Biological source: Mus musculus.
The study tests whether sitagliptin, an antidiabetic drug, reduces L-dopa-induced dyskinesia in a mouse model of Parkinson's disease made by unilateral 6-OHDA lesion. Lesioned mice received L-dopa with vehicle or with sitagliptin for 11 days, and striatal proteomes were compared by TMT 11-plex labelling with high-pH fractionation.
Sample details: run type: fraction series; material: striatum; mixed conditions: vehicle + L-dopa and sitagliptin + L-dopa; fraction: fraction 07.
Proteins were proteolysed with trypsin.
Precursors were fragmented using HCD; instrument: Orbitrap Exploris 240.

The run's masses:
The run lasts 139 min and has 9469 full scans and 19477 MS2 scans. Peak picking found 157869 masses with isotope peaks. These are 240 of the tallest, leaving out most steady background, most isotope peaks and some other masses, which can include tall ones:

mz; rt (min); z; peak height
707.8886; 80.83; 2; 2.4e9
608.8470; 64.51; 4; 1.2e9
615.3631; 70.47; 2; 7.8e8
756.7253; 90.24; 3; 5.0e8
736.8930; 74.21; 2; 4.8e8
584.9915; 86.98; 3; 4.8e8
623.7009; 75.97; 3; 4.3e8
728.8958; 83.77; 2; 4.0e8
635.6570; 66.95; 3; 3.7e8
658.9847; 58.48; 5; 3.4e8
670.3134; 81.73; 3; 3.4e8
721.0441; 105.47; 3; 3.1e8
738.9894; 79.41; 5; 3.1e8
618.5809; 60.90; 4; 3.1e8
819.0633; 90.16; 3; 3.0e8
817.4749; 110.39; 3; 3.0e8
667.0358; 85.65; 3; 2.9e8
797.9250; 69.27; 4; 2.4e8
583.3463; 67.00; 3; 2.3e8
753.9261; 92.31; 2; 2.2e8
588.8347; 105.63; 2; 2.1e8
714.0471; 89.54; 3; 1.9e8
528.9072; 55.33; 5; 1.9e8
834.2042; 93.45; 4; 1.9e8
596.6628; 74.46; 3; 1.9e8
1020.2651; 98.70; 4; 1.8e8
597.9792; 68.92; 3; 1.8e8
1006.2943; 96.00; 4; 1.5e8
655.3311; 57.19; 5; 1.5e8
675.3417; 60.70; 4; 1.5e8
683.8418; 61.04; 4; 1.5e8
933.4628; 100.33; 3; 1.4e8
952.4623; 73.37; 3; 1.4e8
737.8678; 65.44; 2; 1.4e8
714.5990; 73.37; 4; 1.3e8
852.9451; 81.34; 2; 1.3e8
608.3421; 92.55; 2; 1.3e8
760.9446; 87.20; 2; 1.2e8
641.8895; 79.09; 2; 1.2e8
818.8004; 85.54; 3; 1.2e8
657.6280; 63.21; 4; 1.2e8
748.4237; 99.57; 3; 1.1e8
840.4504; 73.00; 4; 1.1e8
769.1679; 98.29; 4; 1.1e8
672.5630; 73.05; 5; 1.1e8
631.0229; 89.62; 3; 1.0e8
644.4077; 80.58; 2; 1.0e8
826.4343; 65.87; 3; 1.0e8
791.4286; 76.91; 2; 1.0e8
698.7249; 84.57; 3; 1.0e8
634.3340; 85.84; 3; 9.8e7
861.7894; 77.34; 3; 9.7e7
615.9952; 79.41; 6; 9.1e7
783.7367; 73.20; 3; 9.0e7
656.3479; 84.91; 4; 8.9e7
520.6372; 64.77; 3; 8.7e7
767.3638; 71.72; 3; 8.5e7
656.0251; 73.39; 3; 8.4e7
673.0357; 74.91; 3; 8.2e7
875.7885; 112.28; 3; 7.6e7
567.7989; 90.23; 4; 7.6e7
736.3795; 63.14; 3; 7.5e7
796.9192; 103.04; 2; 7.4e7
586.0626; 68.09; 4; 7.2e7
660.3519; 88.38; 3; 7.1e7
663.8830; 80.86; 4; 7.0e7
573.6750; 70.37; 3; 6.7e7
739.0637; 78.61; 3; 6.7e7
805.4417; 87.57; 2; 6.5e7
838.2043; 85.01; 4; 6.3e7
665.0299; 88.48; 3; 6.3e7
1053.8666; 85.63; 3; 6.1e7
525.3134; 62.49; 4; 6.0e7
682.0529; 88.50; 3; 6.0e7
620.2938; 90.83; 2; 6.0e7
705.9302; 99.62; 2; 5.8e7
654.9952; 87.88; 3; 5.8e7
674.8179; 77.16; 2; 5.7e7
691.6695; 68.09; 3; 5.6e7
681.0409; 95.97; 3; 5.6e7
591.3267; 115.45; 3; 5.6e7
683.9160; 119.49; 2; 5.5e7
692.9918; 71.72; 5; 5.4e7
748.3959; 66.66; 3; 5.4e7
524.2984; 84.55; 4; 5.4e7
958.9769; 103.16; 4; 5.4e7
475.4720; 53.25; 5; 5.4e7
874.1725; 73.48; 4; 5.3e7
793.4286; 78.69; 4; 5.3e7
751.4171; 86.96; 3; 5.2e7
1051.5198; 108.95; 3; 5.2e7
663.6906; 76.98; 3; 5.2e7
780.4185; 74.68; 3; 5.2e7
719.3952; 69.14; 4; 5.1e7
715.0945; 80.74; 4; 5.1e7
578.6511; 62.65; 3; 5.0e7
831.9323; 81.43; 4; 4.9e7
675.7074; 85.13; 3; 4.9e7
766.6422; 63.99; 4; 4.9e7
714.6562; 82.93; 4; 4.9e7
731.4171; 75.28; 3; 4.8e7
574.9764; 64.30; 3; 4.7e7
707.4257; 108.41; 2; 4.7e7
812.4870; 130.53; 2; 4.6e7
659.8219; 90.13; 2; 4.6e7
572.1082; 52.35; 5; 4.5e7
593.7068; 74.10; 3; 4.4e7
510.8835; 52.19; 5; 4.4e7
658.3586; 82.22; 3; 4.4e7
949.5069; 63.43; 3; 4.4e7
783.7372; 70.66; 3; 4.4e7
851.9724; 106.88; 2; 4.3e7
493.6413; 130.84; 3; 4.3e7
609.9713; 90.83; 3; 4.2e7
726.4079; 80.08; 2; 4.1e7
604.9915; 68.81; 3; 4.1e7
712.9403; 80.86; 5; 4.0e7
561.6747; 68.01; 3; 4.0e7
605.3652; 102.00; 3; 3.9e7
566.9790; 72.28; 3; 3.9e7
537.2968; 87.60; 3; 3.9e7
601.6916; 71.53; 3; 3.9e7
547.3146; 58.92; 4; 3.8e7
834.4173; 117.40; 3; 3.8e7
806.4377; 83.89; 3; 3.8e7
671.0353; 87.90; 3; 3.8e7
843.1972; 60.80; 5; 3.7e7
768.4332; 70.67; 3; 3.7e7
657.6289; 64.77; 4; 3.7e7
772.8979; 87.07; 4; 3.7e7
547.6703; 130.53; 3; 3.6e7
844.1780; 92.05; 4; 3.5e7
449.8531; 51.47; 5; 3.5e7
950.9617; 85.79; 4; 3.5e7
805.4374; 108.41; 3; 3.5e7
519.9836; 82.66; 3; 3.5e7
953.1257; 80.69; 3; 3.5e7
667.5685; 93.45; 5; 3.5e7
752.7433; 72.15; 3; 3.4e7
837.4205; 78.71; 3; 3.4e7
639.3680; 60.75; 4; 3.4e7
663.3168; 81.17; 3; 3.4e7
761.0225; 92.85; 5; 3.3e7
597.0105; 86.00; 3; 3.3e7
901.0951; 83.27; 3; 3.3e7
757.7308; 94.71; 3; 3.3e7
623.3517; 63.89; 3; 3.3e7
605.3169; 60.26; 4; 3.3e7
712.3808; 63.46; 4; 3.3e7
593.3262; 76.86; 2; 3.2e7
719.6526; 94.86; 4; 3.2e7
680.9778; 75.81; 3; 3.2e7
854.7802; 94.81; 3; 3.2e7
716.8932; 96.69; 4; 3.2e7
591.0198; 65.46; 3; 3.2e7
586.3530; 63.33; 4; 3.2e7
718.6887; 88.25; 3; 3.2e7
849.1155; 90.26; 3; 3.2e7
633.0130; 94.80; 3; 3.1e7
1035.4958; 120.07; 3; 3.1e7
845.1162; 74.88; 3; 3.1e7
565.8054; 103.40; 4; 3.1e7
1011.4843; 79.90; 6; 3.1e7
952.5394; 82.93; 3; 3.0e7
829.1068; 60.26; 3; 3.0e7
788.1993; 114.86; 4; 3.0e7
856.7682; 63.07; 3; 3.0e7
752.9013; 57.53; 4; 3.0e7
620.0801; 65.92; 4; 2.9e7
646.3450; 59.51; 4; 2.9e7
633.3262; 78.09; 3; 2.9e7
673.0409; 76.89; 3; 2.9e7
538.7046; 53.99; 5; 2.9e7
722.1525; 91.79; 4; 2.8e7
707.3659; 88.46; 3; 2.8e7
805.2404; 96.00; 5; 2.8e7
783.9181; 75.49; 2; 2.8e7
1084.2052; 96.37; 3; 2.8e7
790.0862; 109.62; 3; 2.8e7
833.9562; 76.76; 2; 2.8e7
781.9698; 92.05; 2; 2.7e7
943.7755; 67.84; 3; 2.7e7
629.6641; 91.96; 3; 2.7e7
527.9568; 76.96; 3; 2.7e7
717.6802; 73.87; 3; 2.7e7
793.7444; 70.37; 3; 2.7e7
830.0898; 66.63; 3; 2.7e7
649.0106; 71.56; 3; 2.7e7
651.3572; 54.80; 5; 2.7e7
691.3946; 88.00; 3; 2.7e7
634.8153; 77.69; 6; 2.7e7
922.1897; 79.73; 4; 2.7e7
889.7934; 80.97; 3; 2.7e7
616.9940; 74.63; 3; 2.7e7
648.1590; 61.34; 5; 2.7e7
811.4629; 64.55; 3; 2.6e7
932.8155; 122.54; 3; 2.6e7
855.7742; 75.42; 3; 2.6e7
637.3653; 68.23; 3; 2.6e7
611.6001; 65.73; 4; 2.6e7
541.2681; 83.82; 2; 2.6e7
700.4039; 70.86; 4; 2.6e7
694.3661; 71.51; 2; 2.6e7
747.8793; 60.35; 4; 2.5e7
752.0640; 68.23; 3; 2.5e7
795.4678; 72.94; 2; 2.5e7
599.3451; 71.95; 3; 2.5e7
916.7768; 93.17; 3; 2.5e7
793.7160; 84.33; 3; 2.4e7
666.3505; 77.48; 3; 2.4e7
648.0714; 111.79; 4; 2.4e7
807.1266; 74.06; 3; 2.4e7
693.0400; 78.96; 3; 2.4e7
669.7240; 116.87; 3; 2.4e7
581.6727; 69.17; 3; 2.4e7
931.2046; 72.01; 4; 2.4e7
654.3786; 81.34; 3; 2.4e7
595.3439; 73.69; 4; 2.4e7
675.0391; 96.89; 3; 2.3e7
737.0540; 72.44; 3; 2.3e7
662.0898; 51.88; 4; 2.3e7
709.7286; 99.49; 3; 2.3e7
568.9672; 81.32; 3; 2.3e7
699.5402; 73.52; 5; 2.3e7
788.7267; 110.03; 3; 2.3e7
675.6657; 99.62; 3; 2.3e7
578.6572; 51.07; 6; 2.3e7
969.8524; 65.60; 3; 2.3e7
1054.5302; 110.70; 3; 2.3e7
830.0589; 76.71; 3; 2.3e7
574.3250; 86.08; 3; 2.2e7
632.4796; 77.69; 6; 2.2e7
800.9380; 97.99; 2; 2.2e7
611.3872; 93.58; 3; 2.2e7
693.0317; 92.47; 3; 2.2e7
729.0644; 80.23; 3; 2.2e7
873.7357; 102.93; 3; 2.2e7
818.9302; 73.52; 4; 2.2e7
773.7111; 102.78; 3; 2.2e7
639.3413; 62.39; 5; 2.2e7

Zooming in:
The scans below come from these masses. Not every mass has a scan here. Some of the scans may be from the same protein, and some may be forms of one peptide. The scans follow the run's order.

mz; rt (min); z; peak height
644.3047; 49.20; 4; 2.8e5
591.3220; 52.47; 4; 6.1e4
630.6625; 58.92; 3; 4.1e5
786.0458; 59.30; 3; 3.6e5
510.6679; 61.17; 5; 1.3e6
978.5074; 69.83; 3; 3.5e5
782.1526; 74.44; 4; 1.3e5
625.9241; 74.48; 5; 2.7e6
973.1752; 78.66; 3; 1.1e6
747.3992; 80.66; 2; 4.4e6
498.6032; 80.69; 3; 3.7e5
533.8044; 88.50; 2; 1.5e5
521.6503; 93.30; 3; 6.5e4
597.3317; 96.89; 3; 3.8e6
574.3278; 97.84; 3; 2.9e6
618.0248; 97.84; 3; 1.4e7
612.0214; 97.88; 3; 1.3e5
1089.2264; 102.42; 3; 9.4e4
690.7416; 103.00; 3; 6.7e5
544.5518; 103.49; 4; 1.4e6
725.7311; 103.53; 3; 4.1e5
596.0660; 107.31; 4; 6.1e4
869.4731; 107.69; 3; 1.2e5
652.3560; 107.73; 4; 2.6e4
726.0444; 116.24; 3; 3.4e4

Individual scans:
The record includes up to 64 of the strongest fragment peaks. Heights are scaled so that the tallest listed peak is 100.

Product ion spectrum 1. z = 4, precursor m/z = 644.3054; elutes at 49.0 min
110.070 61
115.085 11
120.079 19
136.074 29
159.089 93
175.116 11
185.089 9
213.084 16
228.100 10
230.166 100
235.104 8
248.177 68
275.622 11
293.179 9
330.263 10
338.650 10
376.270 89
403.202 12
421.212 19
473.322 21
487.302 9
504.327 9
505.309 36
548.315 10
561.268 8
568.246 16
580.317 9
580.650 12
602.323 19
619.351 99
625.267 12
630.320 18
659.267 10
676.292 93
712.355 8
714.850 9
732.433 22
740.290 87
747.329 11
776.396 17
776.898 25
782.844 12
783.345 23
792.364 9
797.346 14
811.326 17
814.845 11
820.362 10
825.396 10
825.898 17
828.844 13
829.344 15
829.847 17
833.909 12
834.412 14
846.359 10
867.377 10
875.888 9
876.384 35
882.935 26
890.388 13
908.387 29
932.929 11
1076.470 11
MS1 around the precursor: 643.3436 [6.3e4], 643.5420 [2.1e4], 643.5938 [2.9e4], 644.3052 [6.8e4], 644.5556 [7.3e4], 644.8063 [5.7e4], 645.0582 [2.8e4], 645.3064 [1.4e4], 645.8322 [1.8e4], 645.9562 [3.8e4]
Best match: RYTM(ox)GDAPDFDRSQWLNEK(tmt) (confident)
From: Glutathione S-transferase Mu 1 (Gstm1, P10649)
Peak assignments: F immonium = 120.079 | Y immonium = 136.074 | W immonium = 159.089 | int. PD-28 = 185.089 | int. PD = 213.084 | whole tag = 230.166 | b4-18(2+) = 275.622 | y1 = 376.270 | b3-18 = 403.202 | b3 = 421.212 | y2-18 = 487.302 | y2 = 505.309 | b5-64 = 561.268 | b4 = 568.246 | y3-17 = 602.323 | y3 = 619.351 | b5 = 625.267 | b6-64 = 676.292 | y4 = 732.433 | b6 = 740.290 | b7-64 = 747.329 | y10(2+) = 776.396 | y10(2+)+i = 776.898 | b7 = 811.326 | y11-17(2+) = 825.396 | y11-17(2+)+i = 825.898 | b14(2+) = 828.844 | b14(2+)+i = 829.344 | b14(2+)+2i = 829.847 | y11(2+) = 833.909 | y11(2+)+i = 834.412

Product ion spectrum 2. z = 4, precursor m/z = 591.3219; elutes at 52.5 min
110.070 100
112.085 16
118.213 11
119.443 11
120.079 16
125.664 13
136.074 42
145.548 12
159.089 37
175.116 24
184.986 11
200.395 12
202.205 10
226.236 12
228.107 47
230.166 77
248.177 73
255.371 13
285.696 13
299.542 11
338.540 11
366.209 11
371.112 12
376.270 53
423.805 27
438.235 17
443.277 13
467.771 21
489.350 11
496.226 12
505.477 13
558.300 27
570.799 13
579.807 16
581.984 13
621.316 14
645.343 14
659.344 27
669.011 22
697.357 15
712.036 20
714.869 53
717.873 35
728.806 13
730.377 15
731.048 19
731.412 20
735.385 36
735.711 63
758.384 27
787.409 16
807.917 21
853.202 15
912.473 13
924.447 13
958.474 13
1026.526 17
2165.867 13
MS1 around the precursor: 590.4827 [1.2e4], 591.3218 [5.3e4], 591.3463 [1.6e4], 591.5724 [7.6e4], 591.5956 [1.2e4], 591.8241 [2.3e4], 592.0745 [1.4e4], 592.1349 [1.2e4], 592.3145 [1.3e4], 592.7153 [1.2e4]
Best match: (tmt)-EAQTLREELESVRSEK(tmt) (probable)
From: GRIP and coiled-coil domain-containing protein 2 (Gcc2, Q8CHG3)
Peak assignments: R-17 immonium = 112.085 | whole tag = 230.166 | y4-17(2+) = 366.209 | y1 = 376.270 | y6(2+) = 467.771 | b3 = 558.300 | b4 = 659.344 | b10(2+) = 714.869 | y10(2+) = 717.873 | y4-17 = 731.412 | b11(2+) = 758.384 | y11-17(2+) = 787.409 | b12(2+) = 807.917

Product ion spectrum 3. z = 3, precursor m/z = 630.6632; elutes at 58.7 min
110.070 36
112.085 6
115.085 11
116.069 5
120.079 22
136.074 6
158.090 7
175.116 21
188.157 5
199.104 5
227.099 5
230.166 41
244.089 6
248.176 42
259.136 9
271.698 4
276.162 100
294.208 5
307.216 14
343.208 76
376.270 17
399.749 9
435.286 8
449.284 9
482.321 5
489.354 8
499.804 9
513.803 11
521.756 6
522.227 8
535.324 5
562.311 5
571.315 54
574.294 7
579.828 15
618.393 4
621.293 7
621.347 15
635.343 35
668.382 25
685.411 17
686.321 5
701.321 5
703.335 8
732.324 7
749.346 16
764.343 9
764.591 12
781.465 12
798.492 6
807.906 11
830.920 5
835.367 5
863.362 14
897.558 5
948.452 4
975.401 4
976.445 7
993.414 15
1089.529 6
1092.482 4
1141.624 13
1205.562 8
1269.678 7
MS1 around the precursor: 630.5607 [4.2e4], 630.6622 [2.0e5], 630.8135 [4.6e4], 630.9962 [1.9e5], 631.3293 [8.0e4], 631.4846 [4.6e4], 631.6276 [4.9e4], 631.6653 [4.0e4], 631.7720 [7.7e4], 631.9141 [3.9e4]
Best match: (tmt)-IRADIVEN(deam)QVMDTR (confident)
From: Glutathione S-transferase Mu 1 (Gstm1, P10649)
Peak assignments: R-17 immonium = 112.085 | y1-17 = 158.090 | y1 = 175.116 | whole tag = 230.166 | int. N(deam)Q = 244.089 | y2-17 = 259.136 | y2 = 276.162 | b4(2+) = 343.208 | b5(2+) = 399.749 | b6(2+) = 449.284 | b2-17 = 482.321 | b7(2+) = 513.803 | y4 = 522.227 | b8-18(2+) = 562.311 | b8(2+) = 571.315 | y5 = 621.293 | b9(2+) = 635.343 | b4-17 = 668.382 | b4 = 685.411 | y6-17 = 732.324 | y6 = 749.346 | b5-17 = 781.465 | b5 = 798.492 | b12(2+) = 807.906 | b6 = 897.558 | y8-18 = 975.401 | y8 = 993.414 | y9 = 1092.482 | b8 = 1141.624 | y10 = 1205.562 | b9 = 1269.678

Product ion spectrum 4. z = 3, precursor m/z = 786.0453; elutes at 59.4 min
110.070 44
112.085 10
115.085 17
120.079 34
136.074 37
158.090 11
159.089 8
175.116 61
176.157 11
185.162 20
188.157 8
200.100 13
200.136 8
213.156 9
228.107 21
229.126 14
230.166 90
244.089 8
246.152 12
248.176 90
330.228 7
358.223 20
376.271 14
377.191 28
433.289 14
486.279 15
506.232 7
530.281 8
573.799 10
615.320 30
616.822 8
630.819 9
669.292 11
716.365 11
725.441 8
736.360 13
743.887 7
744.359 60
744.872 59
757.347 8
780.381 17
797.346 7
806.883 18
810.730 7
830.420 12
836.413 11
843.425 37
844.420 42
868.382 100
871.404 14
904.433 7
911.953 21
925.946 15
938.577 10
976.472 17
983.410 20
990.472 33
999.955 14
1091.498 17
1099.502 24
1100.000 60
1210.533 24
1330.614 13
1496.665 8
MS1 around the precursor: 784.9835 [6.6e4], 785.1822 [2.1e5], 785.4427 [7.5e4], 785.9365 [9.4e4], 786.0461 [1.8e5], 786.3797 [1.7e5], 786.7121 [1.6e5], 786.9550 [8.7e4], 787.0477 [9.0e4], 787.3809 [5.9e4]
Best match: (tmt)-QQEEVFRNLDAQYEMAR (confident)
From: Arginine/serine-rich coiled-coil protein 2 (Rsrc2, A2RTL5)
Peak assignments: R-17 immonium = 112.085 | F immonium = 120.079 | Y immonium = 136.074 | y1-17 = 158.090 | y1 = 175.116 | int. AQ = 200.100 | y2-17 = 229.126 | whole tag = 230.166 | y2 = 246.152 | a1 = 330.228 | b1 = 358.223 | y3 = 377.191 | b2 = 486.279 | y4 = 506.232 | b7(2+) = 573.799 | b3 = 615.320 | b8(2+) = 630.819 | y5 = 669.292 | a4 = 716.365 | b10-17(2+) = 736.360 | b4 = 744.359 | b10(2+) = 744.872 | y12(2+) = 757.347 | y6 = 797.346 | y13(2+) = 806.883 | b5 = 843.425 | b12(2+) = 844.420 | y7 = 868.382 | y14(2+) = 871.404 | b13(2+) = 925.946 | y8 = 983.410 | b14(2+) = 990.472 | y16(2+) = 999.955 | b16(2+) = 1091.498 | y10 = 1210.533 | y12-17 = 1496.665

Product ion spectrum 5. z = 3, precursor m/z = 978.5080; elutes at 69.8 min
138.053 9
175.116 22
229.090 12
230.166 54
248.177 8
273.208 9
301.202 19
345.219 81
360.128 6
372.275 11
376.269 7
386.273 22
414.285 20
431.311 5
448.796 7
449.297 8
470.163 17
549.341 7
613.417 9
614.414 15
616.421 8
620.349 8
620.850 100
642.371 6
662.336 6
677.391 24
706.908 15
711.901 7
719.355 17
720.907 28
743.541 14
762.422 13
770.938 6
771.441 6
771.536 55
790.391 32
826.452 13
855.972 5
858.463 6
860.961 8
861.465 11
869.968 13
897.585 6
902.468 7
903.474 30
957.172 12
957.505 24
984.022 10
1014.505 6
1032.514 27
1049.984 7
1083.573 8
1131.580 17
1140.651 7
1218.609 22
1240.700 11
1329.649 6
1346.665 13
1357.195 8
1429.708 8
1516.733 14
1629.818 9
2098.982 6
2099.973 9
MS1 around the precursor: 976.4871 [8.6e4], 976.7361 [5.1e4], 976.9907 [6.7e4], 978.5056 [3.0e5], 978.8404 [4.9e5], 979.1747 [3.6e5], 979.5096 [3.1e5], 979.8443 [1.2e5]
Best match: (tmt)-ALK(tmt)PPC(cam)DLSM(ox)QSVEIAGTTDGIR (confident)
From: Long-chain-fatty-acid--CoA ligase 1 (Acsl1, P41216)
Peak assignments: y1 = 175.116 | whole tag = 230.166 | a1 = 273.208 | b1 = 301.202 | y3 = 345.219 | b3(2+) = 386.273 | b2 = 414.285 | int. PPC(cam)D = 470.163 | b7(2+) = 620.850 | y6 = 662.336 | b8(2+) = 677.391 | b9-18(2+) = 711.901 | y7 = 719.355 | b9(2+) = 720.907 | a3 = 743.541 | b3 = 771.536 | y8 = 790.391 | y9 = 903.474 | p-64(3+) = 957.172 | p-64(3+)+i = 957.505 | y10-18 = 1014.505 | y10 = 1032.514 | y11 = 1131.580 | y12 = 1218.609 | b7 = 1240.700 | y13-17 = 1329.649 | y13 = 1346.665 | y14-64 = 1429.708 | y15-64 = 1516.733 | y16-64 = 1629.818 | y20-64 = 2098.982 | y20-64+i = 2099.973

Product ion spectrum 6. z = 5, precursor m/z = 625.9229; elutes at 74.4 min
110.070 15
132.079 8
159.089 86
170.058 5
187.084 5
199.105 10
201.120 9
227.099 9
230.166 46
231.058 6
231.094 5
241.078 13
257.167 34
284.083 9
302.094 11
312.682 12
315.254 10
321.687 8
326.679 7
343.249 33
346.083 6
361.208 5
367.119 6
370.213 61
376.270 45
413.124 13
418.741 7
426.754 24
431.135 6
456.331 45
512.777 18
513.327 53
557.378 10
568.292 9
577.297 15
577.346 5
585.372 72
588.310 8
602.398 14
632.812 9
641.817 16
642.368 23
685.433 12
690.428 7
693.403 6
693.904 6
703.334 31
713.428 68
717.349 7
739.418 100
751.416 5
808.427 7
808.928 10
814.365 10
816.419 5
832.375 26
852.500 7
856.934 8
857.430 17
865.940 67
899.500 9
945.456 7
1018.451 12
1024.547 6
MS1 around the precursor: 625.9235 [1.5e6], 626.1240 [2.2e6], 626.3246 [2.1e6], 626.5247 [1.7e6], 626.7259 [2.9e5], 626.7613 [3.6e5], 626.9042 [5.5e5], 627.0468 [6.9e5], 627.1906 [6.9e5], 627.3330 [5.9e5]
Best match: (tmt)-LLEQWEK(tmt)DDDIEEGDLPEHK(tmt) (confident)
From: LRP chaperone MESD (Mesd, Q9ERE7)
Peak assignments: H immonium = 110.070 | W immonium = 159.089 | int. PE-28 = 199.105 | int. PE = 227.099 | whole tag = 230.166 | int. DD = 231.058 | y2(2+) = 257.167 | int. EGD-18 = 284.083 | int. EGD = 302.094 | y3-18(2+) = 312.682 | a1 = 315.254 | y3(2+) = 321.687 | b1 = 343.249 | int. DDD = 346.083 | y4-18(2+) = 361.208 | y4(2+) = 370.213 | y1 = 376.270 | y5(2+) = 426.754 | int. EEGD = 431.135 | b2 = 456.331 | y7(2+) = 512.777 | y2 = 513.327 | a3 = 557.378 | y8-18(2+) = 568.292 | y8(2+) = 577.297 | b3 = 585.372 | int. K(tmt)DD = 588.310 | y9-18(2+) = 632.812 | y9(2+) = 641.817 | y3 = 642.368 | a4 = 685.433 | b7(2+) = 693.403 | b7(2+)+i = 693.904 | int. K(tmt)DDD = 703.334 | b4 = 713.428 | int. EK(tmt)DD = 717.349 | y4 = 739.418 | b9(2+) = 808.427 | b9(2+)+i = 808.928 | y5 = 852.500 | b10-18(2+) = 856.934 | b10-17(2+) = 857.430 | b10(2+) = 865.940 | b5 = 899.500 | y7 = 1024.547

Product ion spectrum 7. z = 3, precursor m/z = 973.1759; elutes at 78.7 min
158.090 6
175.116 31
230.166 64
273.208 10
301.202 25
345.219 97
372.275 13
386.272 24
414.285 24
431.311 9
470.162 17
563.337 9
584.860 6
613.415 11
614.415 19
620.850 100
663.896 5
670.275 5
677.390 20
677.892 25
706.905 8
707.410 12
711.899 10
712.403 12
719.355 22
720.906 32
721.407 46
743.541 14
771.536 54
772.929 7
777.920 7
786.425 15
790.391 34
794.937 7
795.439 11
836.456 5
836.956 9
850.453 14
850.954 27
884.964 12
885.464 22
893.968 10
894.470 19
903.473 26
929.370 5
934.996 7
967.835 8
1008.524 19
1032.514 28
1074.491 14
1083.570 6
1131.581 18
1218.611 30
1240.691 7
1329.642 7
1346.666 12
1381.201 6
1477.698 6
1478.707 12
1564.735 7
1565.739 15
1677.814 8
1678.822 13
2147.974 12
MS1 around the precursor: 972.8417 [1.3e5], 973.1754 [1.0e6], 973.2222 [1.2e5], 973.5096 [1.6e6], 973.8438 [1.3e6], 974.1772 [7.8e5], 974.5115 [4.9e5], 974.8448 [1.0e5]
Against scan 5, the neutral mass is about 16.00 Da lighter. Shared peaks include scan 5's y3, y7, y8, y9, y10, y11, y12 and y13.
Best match: (tmt)-ALK(tmt)PPC(cam)DLSMQSVEIAGTTDGIR (confident)
From: Long-chain-fatty-acid--CoA ligase 1 (Acsl1, P41216)
Peak assignments: y1-17 = 158.090 | y1 = 175.116 | whole tag = 230.166 | a1 = 273.208 | b1 = 301.202 | y3 = 345.219 | b3(2+) = 386.272 | b2 = 414.285 | int. PPC(cam)D = 470.162 | b6(2+) = 563.337 | b7(2+) = 620.850 | int. PPC(cam)DLS = 670.275 | b8(2+) = 677.390 | b8(2+)+i = 677.892 | b9-18(2+) = 711.899 | b9-18(2+)+i = 712.403 | y7 = 719.355 | b9(2+) = 720.906 | b9(2+)+i = 721.407 | a3 = 743.541 | b3 = 771.536 | b10(2+) = 786.425 | y8 = 790.391 | b11(2+) = 850.453 | b11(2+)+i = 850.954 | b12-18(2+) = 884.964 | y9-18 = 885.464 | b12(2+) = 893.968 | b12(2+)+i = 894.470 | y9 = 903.473 | b13-17(2+) = 934.996 | y10 = 1032.514 | y11 = 1131.581 | y12 = 1218.611 | b7 = 1240.691 | y13-17 = 1329.642 | y13 = 1346.666 | y14 = 1477.698 | y15 = 1564.735 | y16 = 1677.814 | y16+i = 1678.822

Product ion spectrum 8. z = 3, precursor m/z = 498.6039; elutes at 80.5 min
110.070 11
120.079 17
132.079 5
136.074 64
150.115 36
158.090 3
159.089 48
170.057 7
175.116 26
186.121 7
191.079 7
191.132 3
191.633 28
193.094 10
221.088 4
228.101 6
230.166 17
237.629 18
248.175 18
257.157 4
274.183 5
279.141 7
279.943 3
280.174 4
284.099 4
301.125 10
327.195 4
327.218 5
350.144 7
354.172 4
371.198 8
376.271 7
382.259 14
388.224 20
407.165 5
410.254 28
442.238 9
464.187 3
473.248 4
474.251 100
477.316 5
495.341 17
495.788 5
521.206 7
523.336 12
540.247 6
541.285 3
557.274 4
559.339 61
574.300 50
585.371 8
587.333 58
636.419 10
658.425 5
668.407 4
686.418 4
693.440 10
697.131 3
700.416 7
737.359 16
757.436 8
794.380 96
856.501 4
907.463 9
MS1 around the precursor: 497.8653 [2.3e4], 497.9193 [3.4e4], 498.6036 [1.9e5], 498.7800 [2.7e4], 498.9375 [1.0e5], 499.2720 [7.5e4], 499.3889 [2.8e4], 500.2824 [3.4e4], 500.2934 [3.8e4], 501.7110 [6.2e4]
Best match: (tmt)-PM(ox)ILGYWNVR (confident)
From: Glutathione S-transferase Mu 1 (Gstm1, P10649)
Peak assignments: Y immonium = 136.074 | y1-17 = 158.090 | W immonium = 159.089 | y1 = 175.116 | int. GY-28 = 193.094 | int. GY = 221.088 | whole tag = 230.166 | y2-17 = 257.157 | y2 = 274.183 | y4-17(2+) = 279.141 | int. WN = 301.125 | b1 = 327.218 | int. YW = 350.144 | y3-17 = 371.198 | y3 = 388.224 | int. GYW = 407.165 | b2-64 = 410.254 | int. YWN = 464.187 | b2 = 474.251 | int. GYWN = 521.206 | b3-64 = 523.336 | y4-17 = 557.274 | a3 = 559.339 | y4 = 574.300 | b3 = 587.333 | b4-64 = 636.419 | b5-64 = 693.440 | b4 = 700.416 | y5 = 737.359 | b5 = 757.436 | y6 = 794.380 | b6-64 = 856.501 | y7 = 907.463

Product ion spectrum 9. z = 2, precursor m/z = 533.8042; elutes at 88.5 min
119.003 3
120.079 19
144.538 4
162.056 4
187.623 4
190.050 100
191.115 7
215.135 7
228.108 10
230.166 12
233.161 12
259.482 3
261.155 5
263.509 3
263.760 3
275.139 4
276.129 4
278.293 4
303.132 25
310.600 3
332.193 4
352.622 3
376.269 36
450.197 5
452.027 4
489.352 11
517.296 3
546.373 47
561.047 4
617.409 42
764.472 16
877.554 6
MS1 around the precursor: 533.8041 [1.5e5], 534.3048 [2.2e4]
Best match: (ac)-M(ox)GLIFAK(tmt) (probable)
From: ADP-ribosylation factor-like protein 5B (Arl5b, Q9D4P0)
Peak assignments: F immonium = 120.079 | a1 = 162.056 | b1 = 190.050 | y1 = 376.269 | y6 = 877.554

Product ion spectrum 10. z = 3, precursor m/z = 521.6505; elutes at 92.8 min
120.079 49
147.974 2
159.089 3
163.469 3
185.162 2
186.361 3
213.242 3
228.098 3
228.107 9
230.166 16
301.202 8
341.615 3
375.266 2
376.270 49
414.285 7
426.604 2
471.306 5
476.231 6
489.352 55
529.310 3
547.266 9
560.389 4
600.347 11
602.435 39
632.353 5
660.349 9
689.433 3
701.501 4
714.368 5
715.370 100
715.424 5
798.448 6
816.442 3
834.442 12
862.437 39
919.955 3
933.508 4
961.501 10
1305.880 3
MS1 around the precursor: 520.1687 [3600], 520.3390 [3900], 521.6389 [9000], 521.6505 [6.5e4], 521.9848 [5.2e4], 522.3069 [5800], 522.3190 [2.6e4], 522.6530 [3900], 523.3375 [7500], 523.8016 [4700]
Best match: (tmt)-AIGEDFVLLK(tmt) (confident)
From: Misshapen-like kinase 1 (Mink1, Q9JM52)
Peak assignments: F immonium = 120.079 | whole tag = 230.166 | b1 = 301.202 | y1 = 376.270 | b2 = 414.285 | b3 = 471.306 | y2 = 489.352 | b4 = 600.347 | y3 = 602.435 | y4 = 701.501 | b5 = 715.370 | a6 = 834.442 | b6 = 862.437 | a7 = 933.508 | b7 = 961.501

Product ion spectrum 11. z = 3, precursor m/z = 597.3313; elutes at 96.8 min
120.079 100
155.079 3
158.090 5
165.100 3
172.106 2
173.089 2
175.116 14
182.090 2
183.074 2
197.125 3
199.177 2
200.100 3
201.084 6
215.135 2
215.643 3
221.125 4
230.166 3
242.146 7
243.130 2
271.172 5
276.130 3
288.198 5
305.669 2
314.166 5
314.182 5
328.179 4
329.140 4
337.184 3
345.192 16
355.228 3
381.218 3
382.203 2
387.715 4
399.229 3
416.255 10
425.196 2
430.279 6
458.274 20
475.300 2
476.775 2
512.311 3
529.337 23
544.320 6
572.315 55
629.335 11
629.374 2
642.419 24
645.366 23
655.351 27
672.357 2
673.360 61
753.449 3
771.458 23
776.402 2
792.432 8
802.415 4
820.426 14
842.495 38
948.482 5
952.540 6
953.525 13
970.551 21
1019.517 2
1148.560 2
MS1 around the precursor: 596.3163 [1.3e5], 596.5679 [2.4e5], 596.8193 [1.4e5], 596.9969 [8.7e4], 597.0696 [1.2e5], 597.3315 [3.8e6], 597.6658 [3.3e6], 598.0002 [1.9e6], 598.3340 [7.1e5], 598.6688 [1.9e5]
Best match: (tmt)-DINTFQAEILQLR (confident)
From: GRIP and coiled-coil domain-containing protein 2 (Gcc2, Q8CHG3)
Peak assignments: F immonium = 120.079 | y1-17 = 158.090 | int. QA-28 = 172.106 | int. AE-28 = 173.089 | y1 = 175.116 | int. AE-18 = 183.074 | int. QA = 200.100 | int. AE = 201.084 | int. EI-28 = 215.135 | whole tag = 230.166 | int. LQ = 242.146 | int. EI = 243.130 | y2-17 = 271.172 | int. FQ = 276.130 | y2 = 288.198 | int. AEI = 314.166 | int. QAE = 329.140 | b1 = 345.192 | int. ILQ = 355.228 | y3-17 = 399.229 | y3 = 416.255 | a2 = 430.279 | b2 = 458.274 | y8-18(2+) = 476.775 | y4-17 = 512.311 | y4 = 529.337 | a3 = 544.320 | b3 = 572.315 | y5 = 642.419 | a4 = 645.366 | b4-18 = 655.351 | b4 = 673.360 | y6-18 = 753.449 | y6 = 771.458 | a5 = 792.432 | b5-18 = 802.415 | b5 = 820.426 | y7 = 842.495 | b6 = 948.482 | y8-18 = 952.540 | y8-17 = 953.525 | y8 = 970.551 | b7 = 1019.517 | b8 = 1148.560

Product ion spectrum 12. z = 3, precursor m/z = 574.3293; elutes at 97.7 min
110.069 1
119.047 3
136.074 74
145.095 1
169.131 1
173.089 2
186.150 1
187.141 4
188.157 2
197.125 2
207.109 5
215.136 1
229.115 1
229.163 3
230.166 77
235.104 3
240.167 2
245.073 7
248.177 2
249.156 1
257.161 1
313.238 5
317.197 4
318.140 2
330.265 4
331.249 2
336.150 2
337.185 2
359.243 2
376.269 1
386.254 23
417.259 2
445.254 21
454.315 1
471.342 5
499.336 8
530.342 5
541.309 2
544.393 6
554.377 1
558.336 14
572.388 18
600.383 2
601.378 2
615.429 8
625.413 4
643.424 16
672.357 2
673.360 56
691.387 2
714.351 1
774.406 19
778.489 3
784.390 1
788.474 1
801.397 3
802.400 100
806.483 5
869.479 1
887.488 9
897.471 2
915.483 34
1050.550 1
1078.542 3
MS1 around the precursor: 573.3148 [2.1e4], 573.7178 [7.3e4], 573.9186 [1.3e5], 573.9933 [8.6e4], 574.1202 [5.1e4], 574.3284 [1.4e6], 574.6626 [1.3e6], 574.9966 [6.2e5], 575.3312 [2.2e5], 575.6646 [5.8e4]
Best match: (tmt)-SQIDELYAT(-h2o)IK(tmt) (unlikely)
From: Long-chain-fatty-acid--CoA ligase 1 (Acsl1, P41216), if the peptide is right
Peak assignments: Y immonium = 136.074 | int. T(-h2o)I-28 = 169.131 | int. T(-h2o)I = 197.125 | int. YA-28 = 207.109 | int. ID = 229.115 | whole tag = 230.166 | int. YA = 235.104 | int. DE = 245.073 | b1 = 317.197 | int. YAT(-h2o) = 318.140 | y1-17 = 359.243 | y1 = 376.269 | a2 = 417.259 | b2 = 445.254 | y2-18 = 471.342 | a3 = 530.342 | b3-17 = 541.309 | y3-18 = 554.377 | b3 = 558.336 | y3 = 572.388 | y4-18 = 625.413 | y4 = 643.424 | b4 = 673.360 | a5 = 774.406 | b5-18 = 784.390 | y5-18 = 788.474 | b5 = 802.400 | y5 = 806.483 | a6 = 887.488 | b6-18 = 897.471 | b6 = 915.483 | a7 = 1050.550 | b7 = 1078.542

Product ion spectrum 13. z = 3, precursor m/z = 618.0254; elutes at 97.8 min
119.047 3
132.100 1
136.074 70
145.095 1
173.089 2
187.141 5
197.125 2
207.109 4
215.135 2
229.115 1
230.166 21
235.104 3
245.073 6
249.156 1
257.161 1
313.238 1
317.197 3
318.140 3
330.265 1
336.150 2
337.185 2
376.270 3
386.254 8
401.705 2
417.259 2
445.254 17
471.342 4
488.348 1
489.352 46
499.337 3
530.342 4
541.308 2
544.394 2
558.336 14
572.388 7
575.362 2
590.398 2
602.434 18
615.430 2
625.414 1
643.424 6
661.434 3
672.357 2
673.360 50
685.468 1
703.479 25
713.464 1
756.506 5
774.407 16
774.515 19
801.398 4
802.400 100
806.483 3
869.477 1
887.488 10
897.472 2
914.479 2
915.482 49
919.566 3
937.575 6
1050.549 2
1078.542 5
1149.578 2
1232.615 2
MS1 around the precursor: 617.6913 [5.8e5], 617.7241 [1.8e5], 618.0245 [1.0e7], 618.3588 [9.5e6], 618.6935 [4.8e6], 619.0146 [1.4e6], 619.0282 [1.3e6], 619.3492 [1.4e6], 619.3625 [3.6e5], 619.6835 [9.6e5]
Best match: (tmt)-SQIDELYATIK(tmt)I (confident)
From: Long-chain-fatty-acid--CoA ligase 1 (Acsl1, P41216)
Peak assignments: y1 = 132.100 | Y immonium = 136.074 | int. AT-28 = 145.095 | int. AT = 173.089 | int. TI-28 = 187.141 | int. TI-18 = 197.125 | int. YA-28 = 207.109 | int. TI = 215.135 | int. ID = 229.115 | whole tag = 230.166 | int. YA = 235.104 | int. DE = 245.073 | b1 = 317.197 | int. YAT-18 = 318.140 | int. YAT = 336.150 | a2 = 417.259 | b2 = 445.254 | y2-18 = 471.342 | y2 = 489.352 | a3 = 530.342 | b3-17 = 541.308 | b3 = 558.336 | int. TIK(tmt) = 572.388 | y3 = 602.434 | int. ATIK(tmt) = 643.424 | b4 = 673.360 | y4-18 = 685.468 | y4 = 703.479 | y5-18 = 756.506 | a5 = 774.407 | y5 = 774.515 | b5 = 802.400 | a6 = 887.488 | b6-18 = 897.472 | b6 = 915.482 | y6-18 = 919.566 | y6 = 937.575 | a7 = 1050.549 | b7 = 1078.542 | b8 = 1149.578 | b9-18 = 1232.615

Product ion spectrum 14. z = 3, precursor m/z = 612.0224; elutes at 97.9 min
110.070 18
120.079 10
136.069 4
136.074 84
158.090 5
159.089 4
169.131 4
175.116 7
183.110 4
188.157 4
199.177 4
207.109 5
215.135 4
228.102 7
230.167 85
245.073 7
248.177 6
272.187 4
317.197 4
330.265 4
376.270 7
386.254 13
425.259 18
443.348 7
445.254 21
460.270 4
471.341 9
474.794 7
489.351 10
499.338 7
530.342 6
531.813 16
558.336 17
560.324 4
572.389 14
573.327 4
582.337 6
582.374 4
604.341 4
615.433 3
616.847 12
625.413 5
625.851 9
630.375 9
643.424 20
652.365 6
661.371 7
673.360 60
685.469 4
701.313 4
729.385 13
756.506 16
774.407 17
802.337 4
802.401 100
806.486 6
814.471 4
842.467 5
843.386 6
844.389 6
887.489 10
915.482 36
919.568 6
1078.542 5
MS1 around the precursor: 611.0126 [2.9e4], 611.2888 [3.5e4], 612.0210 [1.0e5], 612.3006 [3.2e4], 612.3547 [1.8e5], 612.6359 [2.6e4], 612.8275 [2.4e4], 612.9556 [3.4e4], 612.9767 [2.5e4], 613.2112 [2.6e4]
Relative to scan 13, this peptide measures about 18.01 Da lighter. The peaks in common include that scan's b1, b2, b3, b4, b5, b6, b7 and y2. Moved by the same mass: scan 13's y4 to 685.469, y5 to 756.506, y6 to 919.568.
Best match: (tmt)-SQIDELYAT(-h2o)IK(tmt)I (probable)
From: Long-chain-fatty-acid--CoA ligase 1 (Acsl1, P41216)
Peak assignments: Y immonium = 136.074 | whole tag = 230.167 | int. DE = 245.073 | b1 = 317.197 | b2 = 445.254 | y2-18 = 471.341 | y2 = 489.351 | a3 = 530.342 | b3 = 558.336 | int. AT(-h2o)IK(tmt) = 625.413 | b4 = 673.360 | y4 = 685.469 | y5 = 756.506 | a5 = 774.407 | b5 = 802.401 | a6 = 887.489 | b6 = 915.482 | y6 = 919.568 | b7 = 1078.542

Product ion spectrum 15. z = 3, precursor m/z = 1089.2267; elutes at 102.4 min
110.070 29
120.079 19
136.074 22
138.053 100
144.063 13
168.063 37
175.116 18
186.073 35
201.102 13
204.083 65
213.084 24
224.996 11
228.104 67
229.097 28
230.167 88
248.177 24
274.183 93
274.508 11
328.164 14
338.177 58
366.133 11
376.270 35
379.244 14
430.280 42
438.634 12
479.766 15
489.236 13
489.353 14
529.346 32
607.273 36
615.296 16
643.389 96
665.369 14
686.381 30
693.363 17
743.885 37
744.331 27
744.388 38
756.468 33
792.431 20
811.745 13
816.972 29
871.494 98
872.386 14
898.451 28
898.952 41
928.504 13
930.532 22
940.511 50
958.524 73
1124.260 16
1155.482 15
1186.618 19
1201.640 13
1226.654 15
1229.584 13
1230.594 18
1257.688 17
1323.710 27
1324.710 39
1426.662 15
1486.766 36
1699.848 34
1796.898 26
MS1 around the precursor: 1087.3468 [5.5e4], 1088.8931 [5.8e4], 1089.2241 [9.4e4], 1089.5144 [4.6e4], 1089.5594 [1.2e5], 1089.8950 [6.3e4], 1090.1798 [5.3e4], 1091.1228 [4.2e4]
Best match: (tmt)-SIVNLDSPMVSPPPDYPGEFFK(tmt)DVR as its M+1 isotope (confident)
From: Protein strawberry notch homolog 1 (Sbno1, Q689Z5)
Peak assignments: F immonium = 120.079 | Y immonium = 136.074 | y1 = 175.116 | whole tag = 230.167 | y2 = 274.183 | int. PMV = 328.164 | b2 = 430.280 | b3 = 529.346 | b4 = 643.389 | y10(2+) = 743.885 | y10(2+)+i = 744.388 | b5 = 756.468 | b6 = 871.494 | y13(2+) = 898.451 | y13(2+)+i = 898.952 | a7 = 930.532 | b7-18 = 940.511 | b7 = 958.524 | b9 = 1186.618 | y8 = 1226.654 | y9 = 1323.710 | y9+i = 1324.710 | y10 = 1486.766

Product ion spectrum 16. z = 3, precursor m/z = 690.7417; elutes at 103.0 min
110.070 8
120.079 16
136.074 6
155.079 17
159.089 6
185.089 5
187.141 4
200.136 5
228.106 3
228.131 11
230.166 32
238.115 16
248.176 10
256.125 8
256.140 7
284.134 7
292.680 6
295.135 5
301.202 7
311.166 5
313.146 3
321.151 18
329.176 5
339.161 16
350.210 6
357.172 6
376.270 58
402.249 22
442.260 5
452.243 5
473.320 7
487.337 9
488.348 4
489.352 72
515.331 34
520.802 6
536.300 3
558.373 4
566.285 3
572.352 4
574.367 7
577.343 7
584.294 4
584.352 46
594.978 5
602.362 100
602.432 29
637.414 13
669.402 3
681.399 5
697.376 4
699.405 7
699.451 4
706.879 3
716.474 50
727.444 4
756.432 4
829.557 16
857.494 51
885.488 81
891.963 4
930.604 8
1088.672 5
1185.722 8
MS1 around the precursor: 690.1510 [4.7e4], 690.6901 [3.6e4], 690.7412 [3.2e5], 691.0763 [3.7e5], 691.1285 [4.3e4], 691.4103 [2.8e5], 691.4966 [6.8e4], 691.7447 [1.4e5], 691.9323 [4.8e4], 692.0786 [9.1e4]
Best match: (tmt)-ATISPWPGTTLNLLK(tmt) (confident)
From: Nitric oxide-associated protein 1 (Noa1, Q9JJG9)
Peak assignments: int. PG = 155.079 | W immonium = 159.089 | int. SP = 185.089 | int. LN-28 = 200.136 | int. LN = 228.131 | whole tag = 230.166 | int. PGT-18 = 238.115 | int. PGT = 256.125 | int. PW-28 = 256.140 | int. PW = 284.134 | b1 = 301.202 | int. TLN-18 = 311.166 | int. TLN = 329.176 | int. PGTT = 357.172 | y1 = 376.270 | b2 = 402.249 | int. TLNL = 442.260 | a3 = 487.337 | y2 = 489.352 | b3 = 515.331 | a4 = 574.367 | int. PGTTLN = 584.294 | b4-18 = 584.352 | b4 = 602.362 | y3 = 602.432 | b5-18 = 681.399 | y4-17 = 699.451 | y4 = 716.474 | y5 = 829.557 | a6 = 857.494 | b6 = 885.488 | y6 = 930.604 | y8 = 1088.672 | y9 = 1185.722

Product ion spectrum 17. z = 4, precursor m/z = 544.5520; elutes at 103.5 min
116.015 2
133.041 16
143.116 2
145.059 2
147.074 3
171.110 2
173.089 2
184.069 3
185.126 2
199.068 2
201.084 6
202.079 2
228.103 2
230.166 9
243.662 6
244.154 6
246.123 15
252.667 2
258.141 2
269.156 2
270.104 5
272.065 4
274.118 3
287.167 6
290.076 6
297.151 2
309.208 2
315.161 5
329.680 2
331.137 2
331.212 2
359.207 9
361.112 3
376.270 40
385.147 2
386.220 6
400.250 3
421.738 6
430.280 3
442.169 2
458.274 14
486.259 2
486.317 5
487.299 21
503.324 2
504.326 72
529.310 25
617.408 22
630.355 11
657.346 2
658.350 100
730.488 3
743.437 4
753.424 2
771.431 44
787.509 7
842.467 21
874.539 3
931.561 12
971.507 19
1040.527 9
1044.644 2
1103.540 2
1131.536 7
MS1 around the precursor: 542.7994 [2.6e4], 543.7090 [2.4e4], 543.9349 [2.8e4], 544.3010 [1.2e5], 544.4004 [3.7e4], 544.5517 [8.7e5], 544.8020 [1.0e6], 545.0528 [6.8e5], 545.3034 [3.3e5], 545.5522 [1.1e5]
Best match: (tmt)-EVAELAEC(cam)IGSGLIQK(tmt) (confident)
From: Long-chain-fatty-acid--CoA ligase 1 (Acsl1, P41216)
Peak assignments: C(cam) immonium = 133.041 | int. VA-28 = 143.116 | int. GS = 145.059 | int. VA = 171.110 | int. AE-28 = 173.089 | int. GSG-18 = 184.069 | int. LA = 185.126 | int. AE = 201.084 | int. GSG = 202.079 | whole tag = 230.166 | y2-17(2+) = 244.154 | int. C(cam)I-28 = 246.123 | y2(2+) = 252.667 | int. IGS = 258.141 | int. EC(cam)-18 = 272.065 | int. C(cam)I = 274.118 | int. EC(cam) = 290.076 | y3(2+) = 309.208 | int. IGSG = 315.161 | int. C(cam)IG = 331.137 | a1 = 331.212 | b1 = 359.207 | int. AEC(cam) = 361.112 | y1 = 376.270 | a2 = 430.280 | b2 = 458.274 | y2-18 = 486.317 | y2-17 = 487.299 | y2 = 504.326 | b3 = 529.310 | y3 = 617.408 | a4 = 630.355 | b4 = 658.350 | y4 = 730.488 | a5 = 743.437 | b5-18 = 753.424 | b5 = 771.431 | y5 = 787.509 | b6 = 842.467 | y6 = 874.539 | y7 = 931.561 | b7 = 971.507 | y8 = 1044.644 | a8 = 1103.540 | b8 = 1131.536

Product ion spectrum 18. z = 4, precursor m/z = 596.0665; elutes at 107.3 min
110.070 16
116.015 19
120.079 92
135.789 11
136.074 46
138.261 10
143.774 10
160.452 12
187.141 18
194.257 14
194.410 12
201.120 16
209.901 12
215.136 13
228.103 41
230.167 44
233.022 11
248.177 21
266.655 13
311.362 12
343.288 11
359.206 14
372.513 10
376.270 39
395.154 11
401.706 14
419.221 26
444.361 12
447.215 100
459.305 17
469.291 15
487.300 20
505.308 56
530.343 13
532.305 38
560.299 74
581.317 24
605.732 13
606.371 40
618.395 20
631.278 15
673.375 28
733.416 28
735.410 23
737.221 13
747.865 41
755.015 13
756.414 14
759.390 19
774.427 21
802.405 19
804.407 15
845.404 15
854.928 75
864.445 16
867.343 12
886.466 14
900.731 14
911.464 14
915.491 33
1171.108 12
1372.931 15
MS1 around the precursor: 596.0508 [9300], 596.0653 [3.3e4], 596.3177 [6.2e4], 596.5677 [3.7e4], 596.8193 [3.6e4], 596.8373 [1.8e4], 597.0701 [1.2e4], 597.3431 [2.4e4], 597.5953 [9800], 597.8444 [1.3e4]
Best match: (tmt)-GC(cam)ILTLVERMDEEFT(-h2o)K(tmt) (probable)
From: Eukaryotic translation initiation factor 3 subunit C (Eif3c, Q8R1B4)
Peak assignments: F immonium = 120.079 | int. LT-28 = 187.141 | int. LT = 215.136 | whole tag = 230.167 | y4-18(2+) = 359.206 | y1 = 376.270 | a2 = 419.221 | b2 = 447.215 | y2 = 459.305 | a3 = 532.305 | b3 = 560.299 | y3 = 606.371 | b4 = 673.375 | y4 = 735.410 | y10(2+) = 747.865 | b5-18 = 756.414 | b11(2+) = 759.390 | b5 = 774.427 | y11(2+) = 804.407 | y12(2+) = 854.928 | y5 = 864.445 | y13(2+) = 911.464

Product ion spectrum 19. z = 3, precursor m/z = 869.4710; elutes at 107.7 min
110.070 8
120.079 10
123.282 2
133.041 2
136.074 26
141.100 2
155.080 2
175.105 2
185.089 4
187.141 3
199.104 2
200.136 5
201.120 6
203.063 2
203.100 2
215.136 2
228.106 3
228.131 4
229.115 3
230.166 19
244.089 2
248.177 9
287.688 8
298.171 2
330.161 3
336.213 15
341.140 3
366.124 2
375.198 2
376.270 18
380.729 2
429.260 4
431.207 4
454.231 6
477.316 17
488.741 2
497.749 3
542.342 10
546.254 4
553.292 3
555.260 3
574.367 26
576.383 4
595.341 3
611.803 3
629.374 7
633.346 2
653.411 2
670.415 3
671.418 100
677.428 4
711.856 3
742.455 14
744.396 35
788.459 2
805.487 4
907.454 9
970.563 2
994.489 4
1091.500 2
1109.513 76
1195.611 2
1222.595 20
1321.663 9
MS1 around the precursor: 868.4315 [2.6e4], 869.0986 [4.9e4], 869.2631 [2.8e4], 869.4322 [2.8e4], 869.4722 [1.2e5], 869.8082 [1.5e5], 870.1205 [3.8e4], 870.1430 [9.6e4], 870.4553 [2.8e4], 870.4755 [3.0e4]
Best match: (tmt)-AQLSDYSDIVTTLDLAPPTK(tmt) (confident)
From: Double-strand-break repair protein rad21 homolog (Rad21, Q61550)
Peak assignments: Y immonium = 136.074 | int. TT-28 = 175.105 | int. TT-18 = 185.089 | int. TL-28 = 187.141 | int. PT = 199.104 | int. LS = 201.120 | int. SD = 203.063 | int. TT = 203.100 | int. TL = 215.136 | int. DI = 229.115 | whole tag = 230.166 | y3(2+) = 287.688 | int. TLD = 330.161 | y4(2+) = 336.213 | int. SDY = 366.124 | y1 = 376.270 | b2 = 429.260 | int. TTLD = 431.207 | y2 = 477.316 | b3 = 542.342 | y3 = 574.367 | b4 = 629.374 | y4-18 = 653.411 | y4 = 671.418 | y5 = 742.455 | b5 = 744.396 | b6 = 907.454 | y7 = 970.563 | b7 = 994.489 | b8-18 = 1091.500 | b8 = 1109.513 | b9 = 1222.595 | b10 = 1321.663

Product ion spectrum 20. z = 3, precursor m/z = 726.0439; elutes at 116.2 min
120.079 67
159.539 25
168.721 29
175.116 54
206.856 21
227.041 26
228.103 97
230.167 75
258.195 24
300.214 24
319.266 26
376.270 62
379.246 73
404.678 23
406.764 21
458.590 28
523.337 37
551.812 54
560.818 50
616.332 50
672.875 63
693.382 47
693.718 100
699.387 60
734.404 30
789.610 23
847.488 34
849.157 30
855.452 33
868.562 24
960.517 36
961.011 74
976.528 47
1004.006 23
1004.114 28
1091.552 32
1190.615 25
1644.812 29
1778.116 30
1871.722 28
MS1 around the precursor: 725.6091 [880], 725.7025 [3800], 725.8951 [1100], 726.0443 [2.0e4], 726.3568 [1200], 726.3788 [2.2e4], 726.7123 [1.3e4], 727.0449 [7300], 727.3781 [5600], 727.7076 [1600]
Best match: not identified

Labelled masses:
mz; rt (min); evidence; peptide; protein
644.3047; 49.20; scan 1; RYTM(ox)GDAPDFDRSQWLNEK(tmt); Gstm1
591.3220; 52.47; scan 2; (tmt)-EAQTLREELESVRSEK(tmt); Gcc2
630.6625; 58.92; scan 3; (tmt)-IRADIVEN(deam)QVMDTR; Gstm1
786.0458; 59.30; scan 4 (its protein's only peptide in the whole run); (tmt)-QQEEVFRNLDAQYEMAR; Rsrc2 (rests on one peptide)
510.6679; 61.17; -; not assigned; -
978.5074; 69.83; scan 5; (tmt)-ALK(tmt)PPC(cam)DLSM(ox)QSVEIAGTTDGIR; Acsl1
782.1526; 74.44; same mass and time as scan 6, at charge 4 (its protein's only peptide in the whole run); (tmt)-LLEQWEK(tmt)DDDIEEGDLPEHK(tmt); Mesd (rests on one peptide)
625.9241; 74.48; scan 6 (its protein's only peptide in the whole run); (tmt)-LLEQWEK(tmt)DDDIEEGDLPEHK(tmt); Mesd (rests on one peptide)
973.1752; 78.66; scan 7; (tmt)-ALK(tmt)PPC(cam)DLSMQSVEIAGTTDGIR; Acsl1
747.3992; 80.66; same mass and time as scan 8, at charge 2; (tmt)-PM(ox)ILGYWNVR; Gstm1
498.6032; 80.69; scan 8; (tmt)-PM(ox)ILGYWNVR; Gstm1
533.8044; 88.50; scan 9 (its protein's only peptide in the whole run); (ac)-M(ox)GLIFAK(tmt); Arl5b (rests on one peptide)
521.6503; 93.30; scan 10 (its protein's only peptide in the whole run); (tmt)-AIGEDFVLLK(tmt); Mink1 (rests on one peptide)
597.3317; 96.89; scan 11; (tmt)-DINTFQAEILQLR; Gcc2
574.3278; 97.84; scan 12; (tmt)-SQIDELYAT(-h2o)IK(tmt) (only a guess); Acsl1, if the peptide is right
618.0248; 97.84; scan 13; (tmt)-SQIDELYATIK(tmt)I; Acsl1
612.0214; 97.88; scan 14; (tmt)-SQIDELYAT(-h2o)IK(tmt)I; Acsl1
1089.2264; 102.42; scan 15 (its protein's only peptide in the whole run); (tmt)-SIVNLDSPMVSPPPDYPGEFFK(tmt)DVR as its M+1 isotope; Sbno1 (rests on one peptide)
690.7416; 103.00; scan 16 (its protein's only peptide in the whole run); (tmt)-ATISPWPGTTLNLLK(tmt); Noa1 (rests on one peptide)
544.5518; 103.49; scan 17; (tmt)-EVAELAEC(cam)IGSGLIQK(tmt); Acsl1
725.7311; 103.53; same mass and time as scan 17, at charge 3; (tmt)-EVAELAEC(cam)IGSGLIQK(tmt); Acsl1
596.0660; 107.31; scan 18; (tmt)-GC(cam)ILTLVERMDEEFT(-h2o)K(tmt); Eif3c
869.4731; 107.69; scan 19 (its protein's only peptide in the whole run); (tmt)-AQLSDYSDIVTTLDLAPPTK(tmt); Rad21 (rests on one peptide)
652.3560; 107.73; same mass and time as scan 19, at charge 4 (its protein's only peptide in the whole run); (tmt)-AQLSDYSDIVTTLDLAPPTK(tmt); Rad21 (rests on one peptide)
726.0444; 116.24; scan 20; not assigned; -

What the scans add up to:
- Scans 1, 3 and 8: 3 peptides of Glutathione S-transferase Mu 1 (Gstm1, P10649). These scans cover residues 2-11, 32-50 and 95-108 of its 218 residues.
- Scans 2 and 11: 2 peptides of GRIP and coiled-coil domain-containing protein 2 (Gcc2, Q8CHG3). These scans cover residues 232-244 and 979-994 of its 1680 residues.
- Scans 5, 7, 13, 14 and 17: 3 peptides of Long-chain-fatty-acid--CoA ligase 1 (Acsl1, P41216). These scans cover residues 50-72, 126-141 and 688-699 of its 699 residues. Scan 12 may belong here too.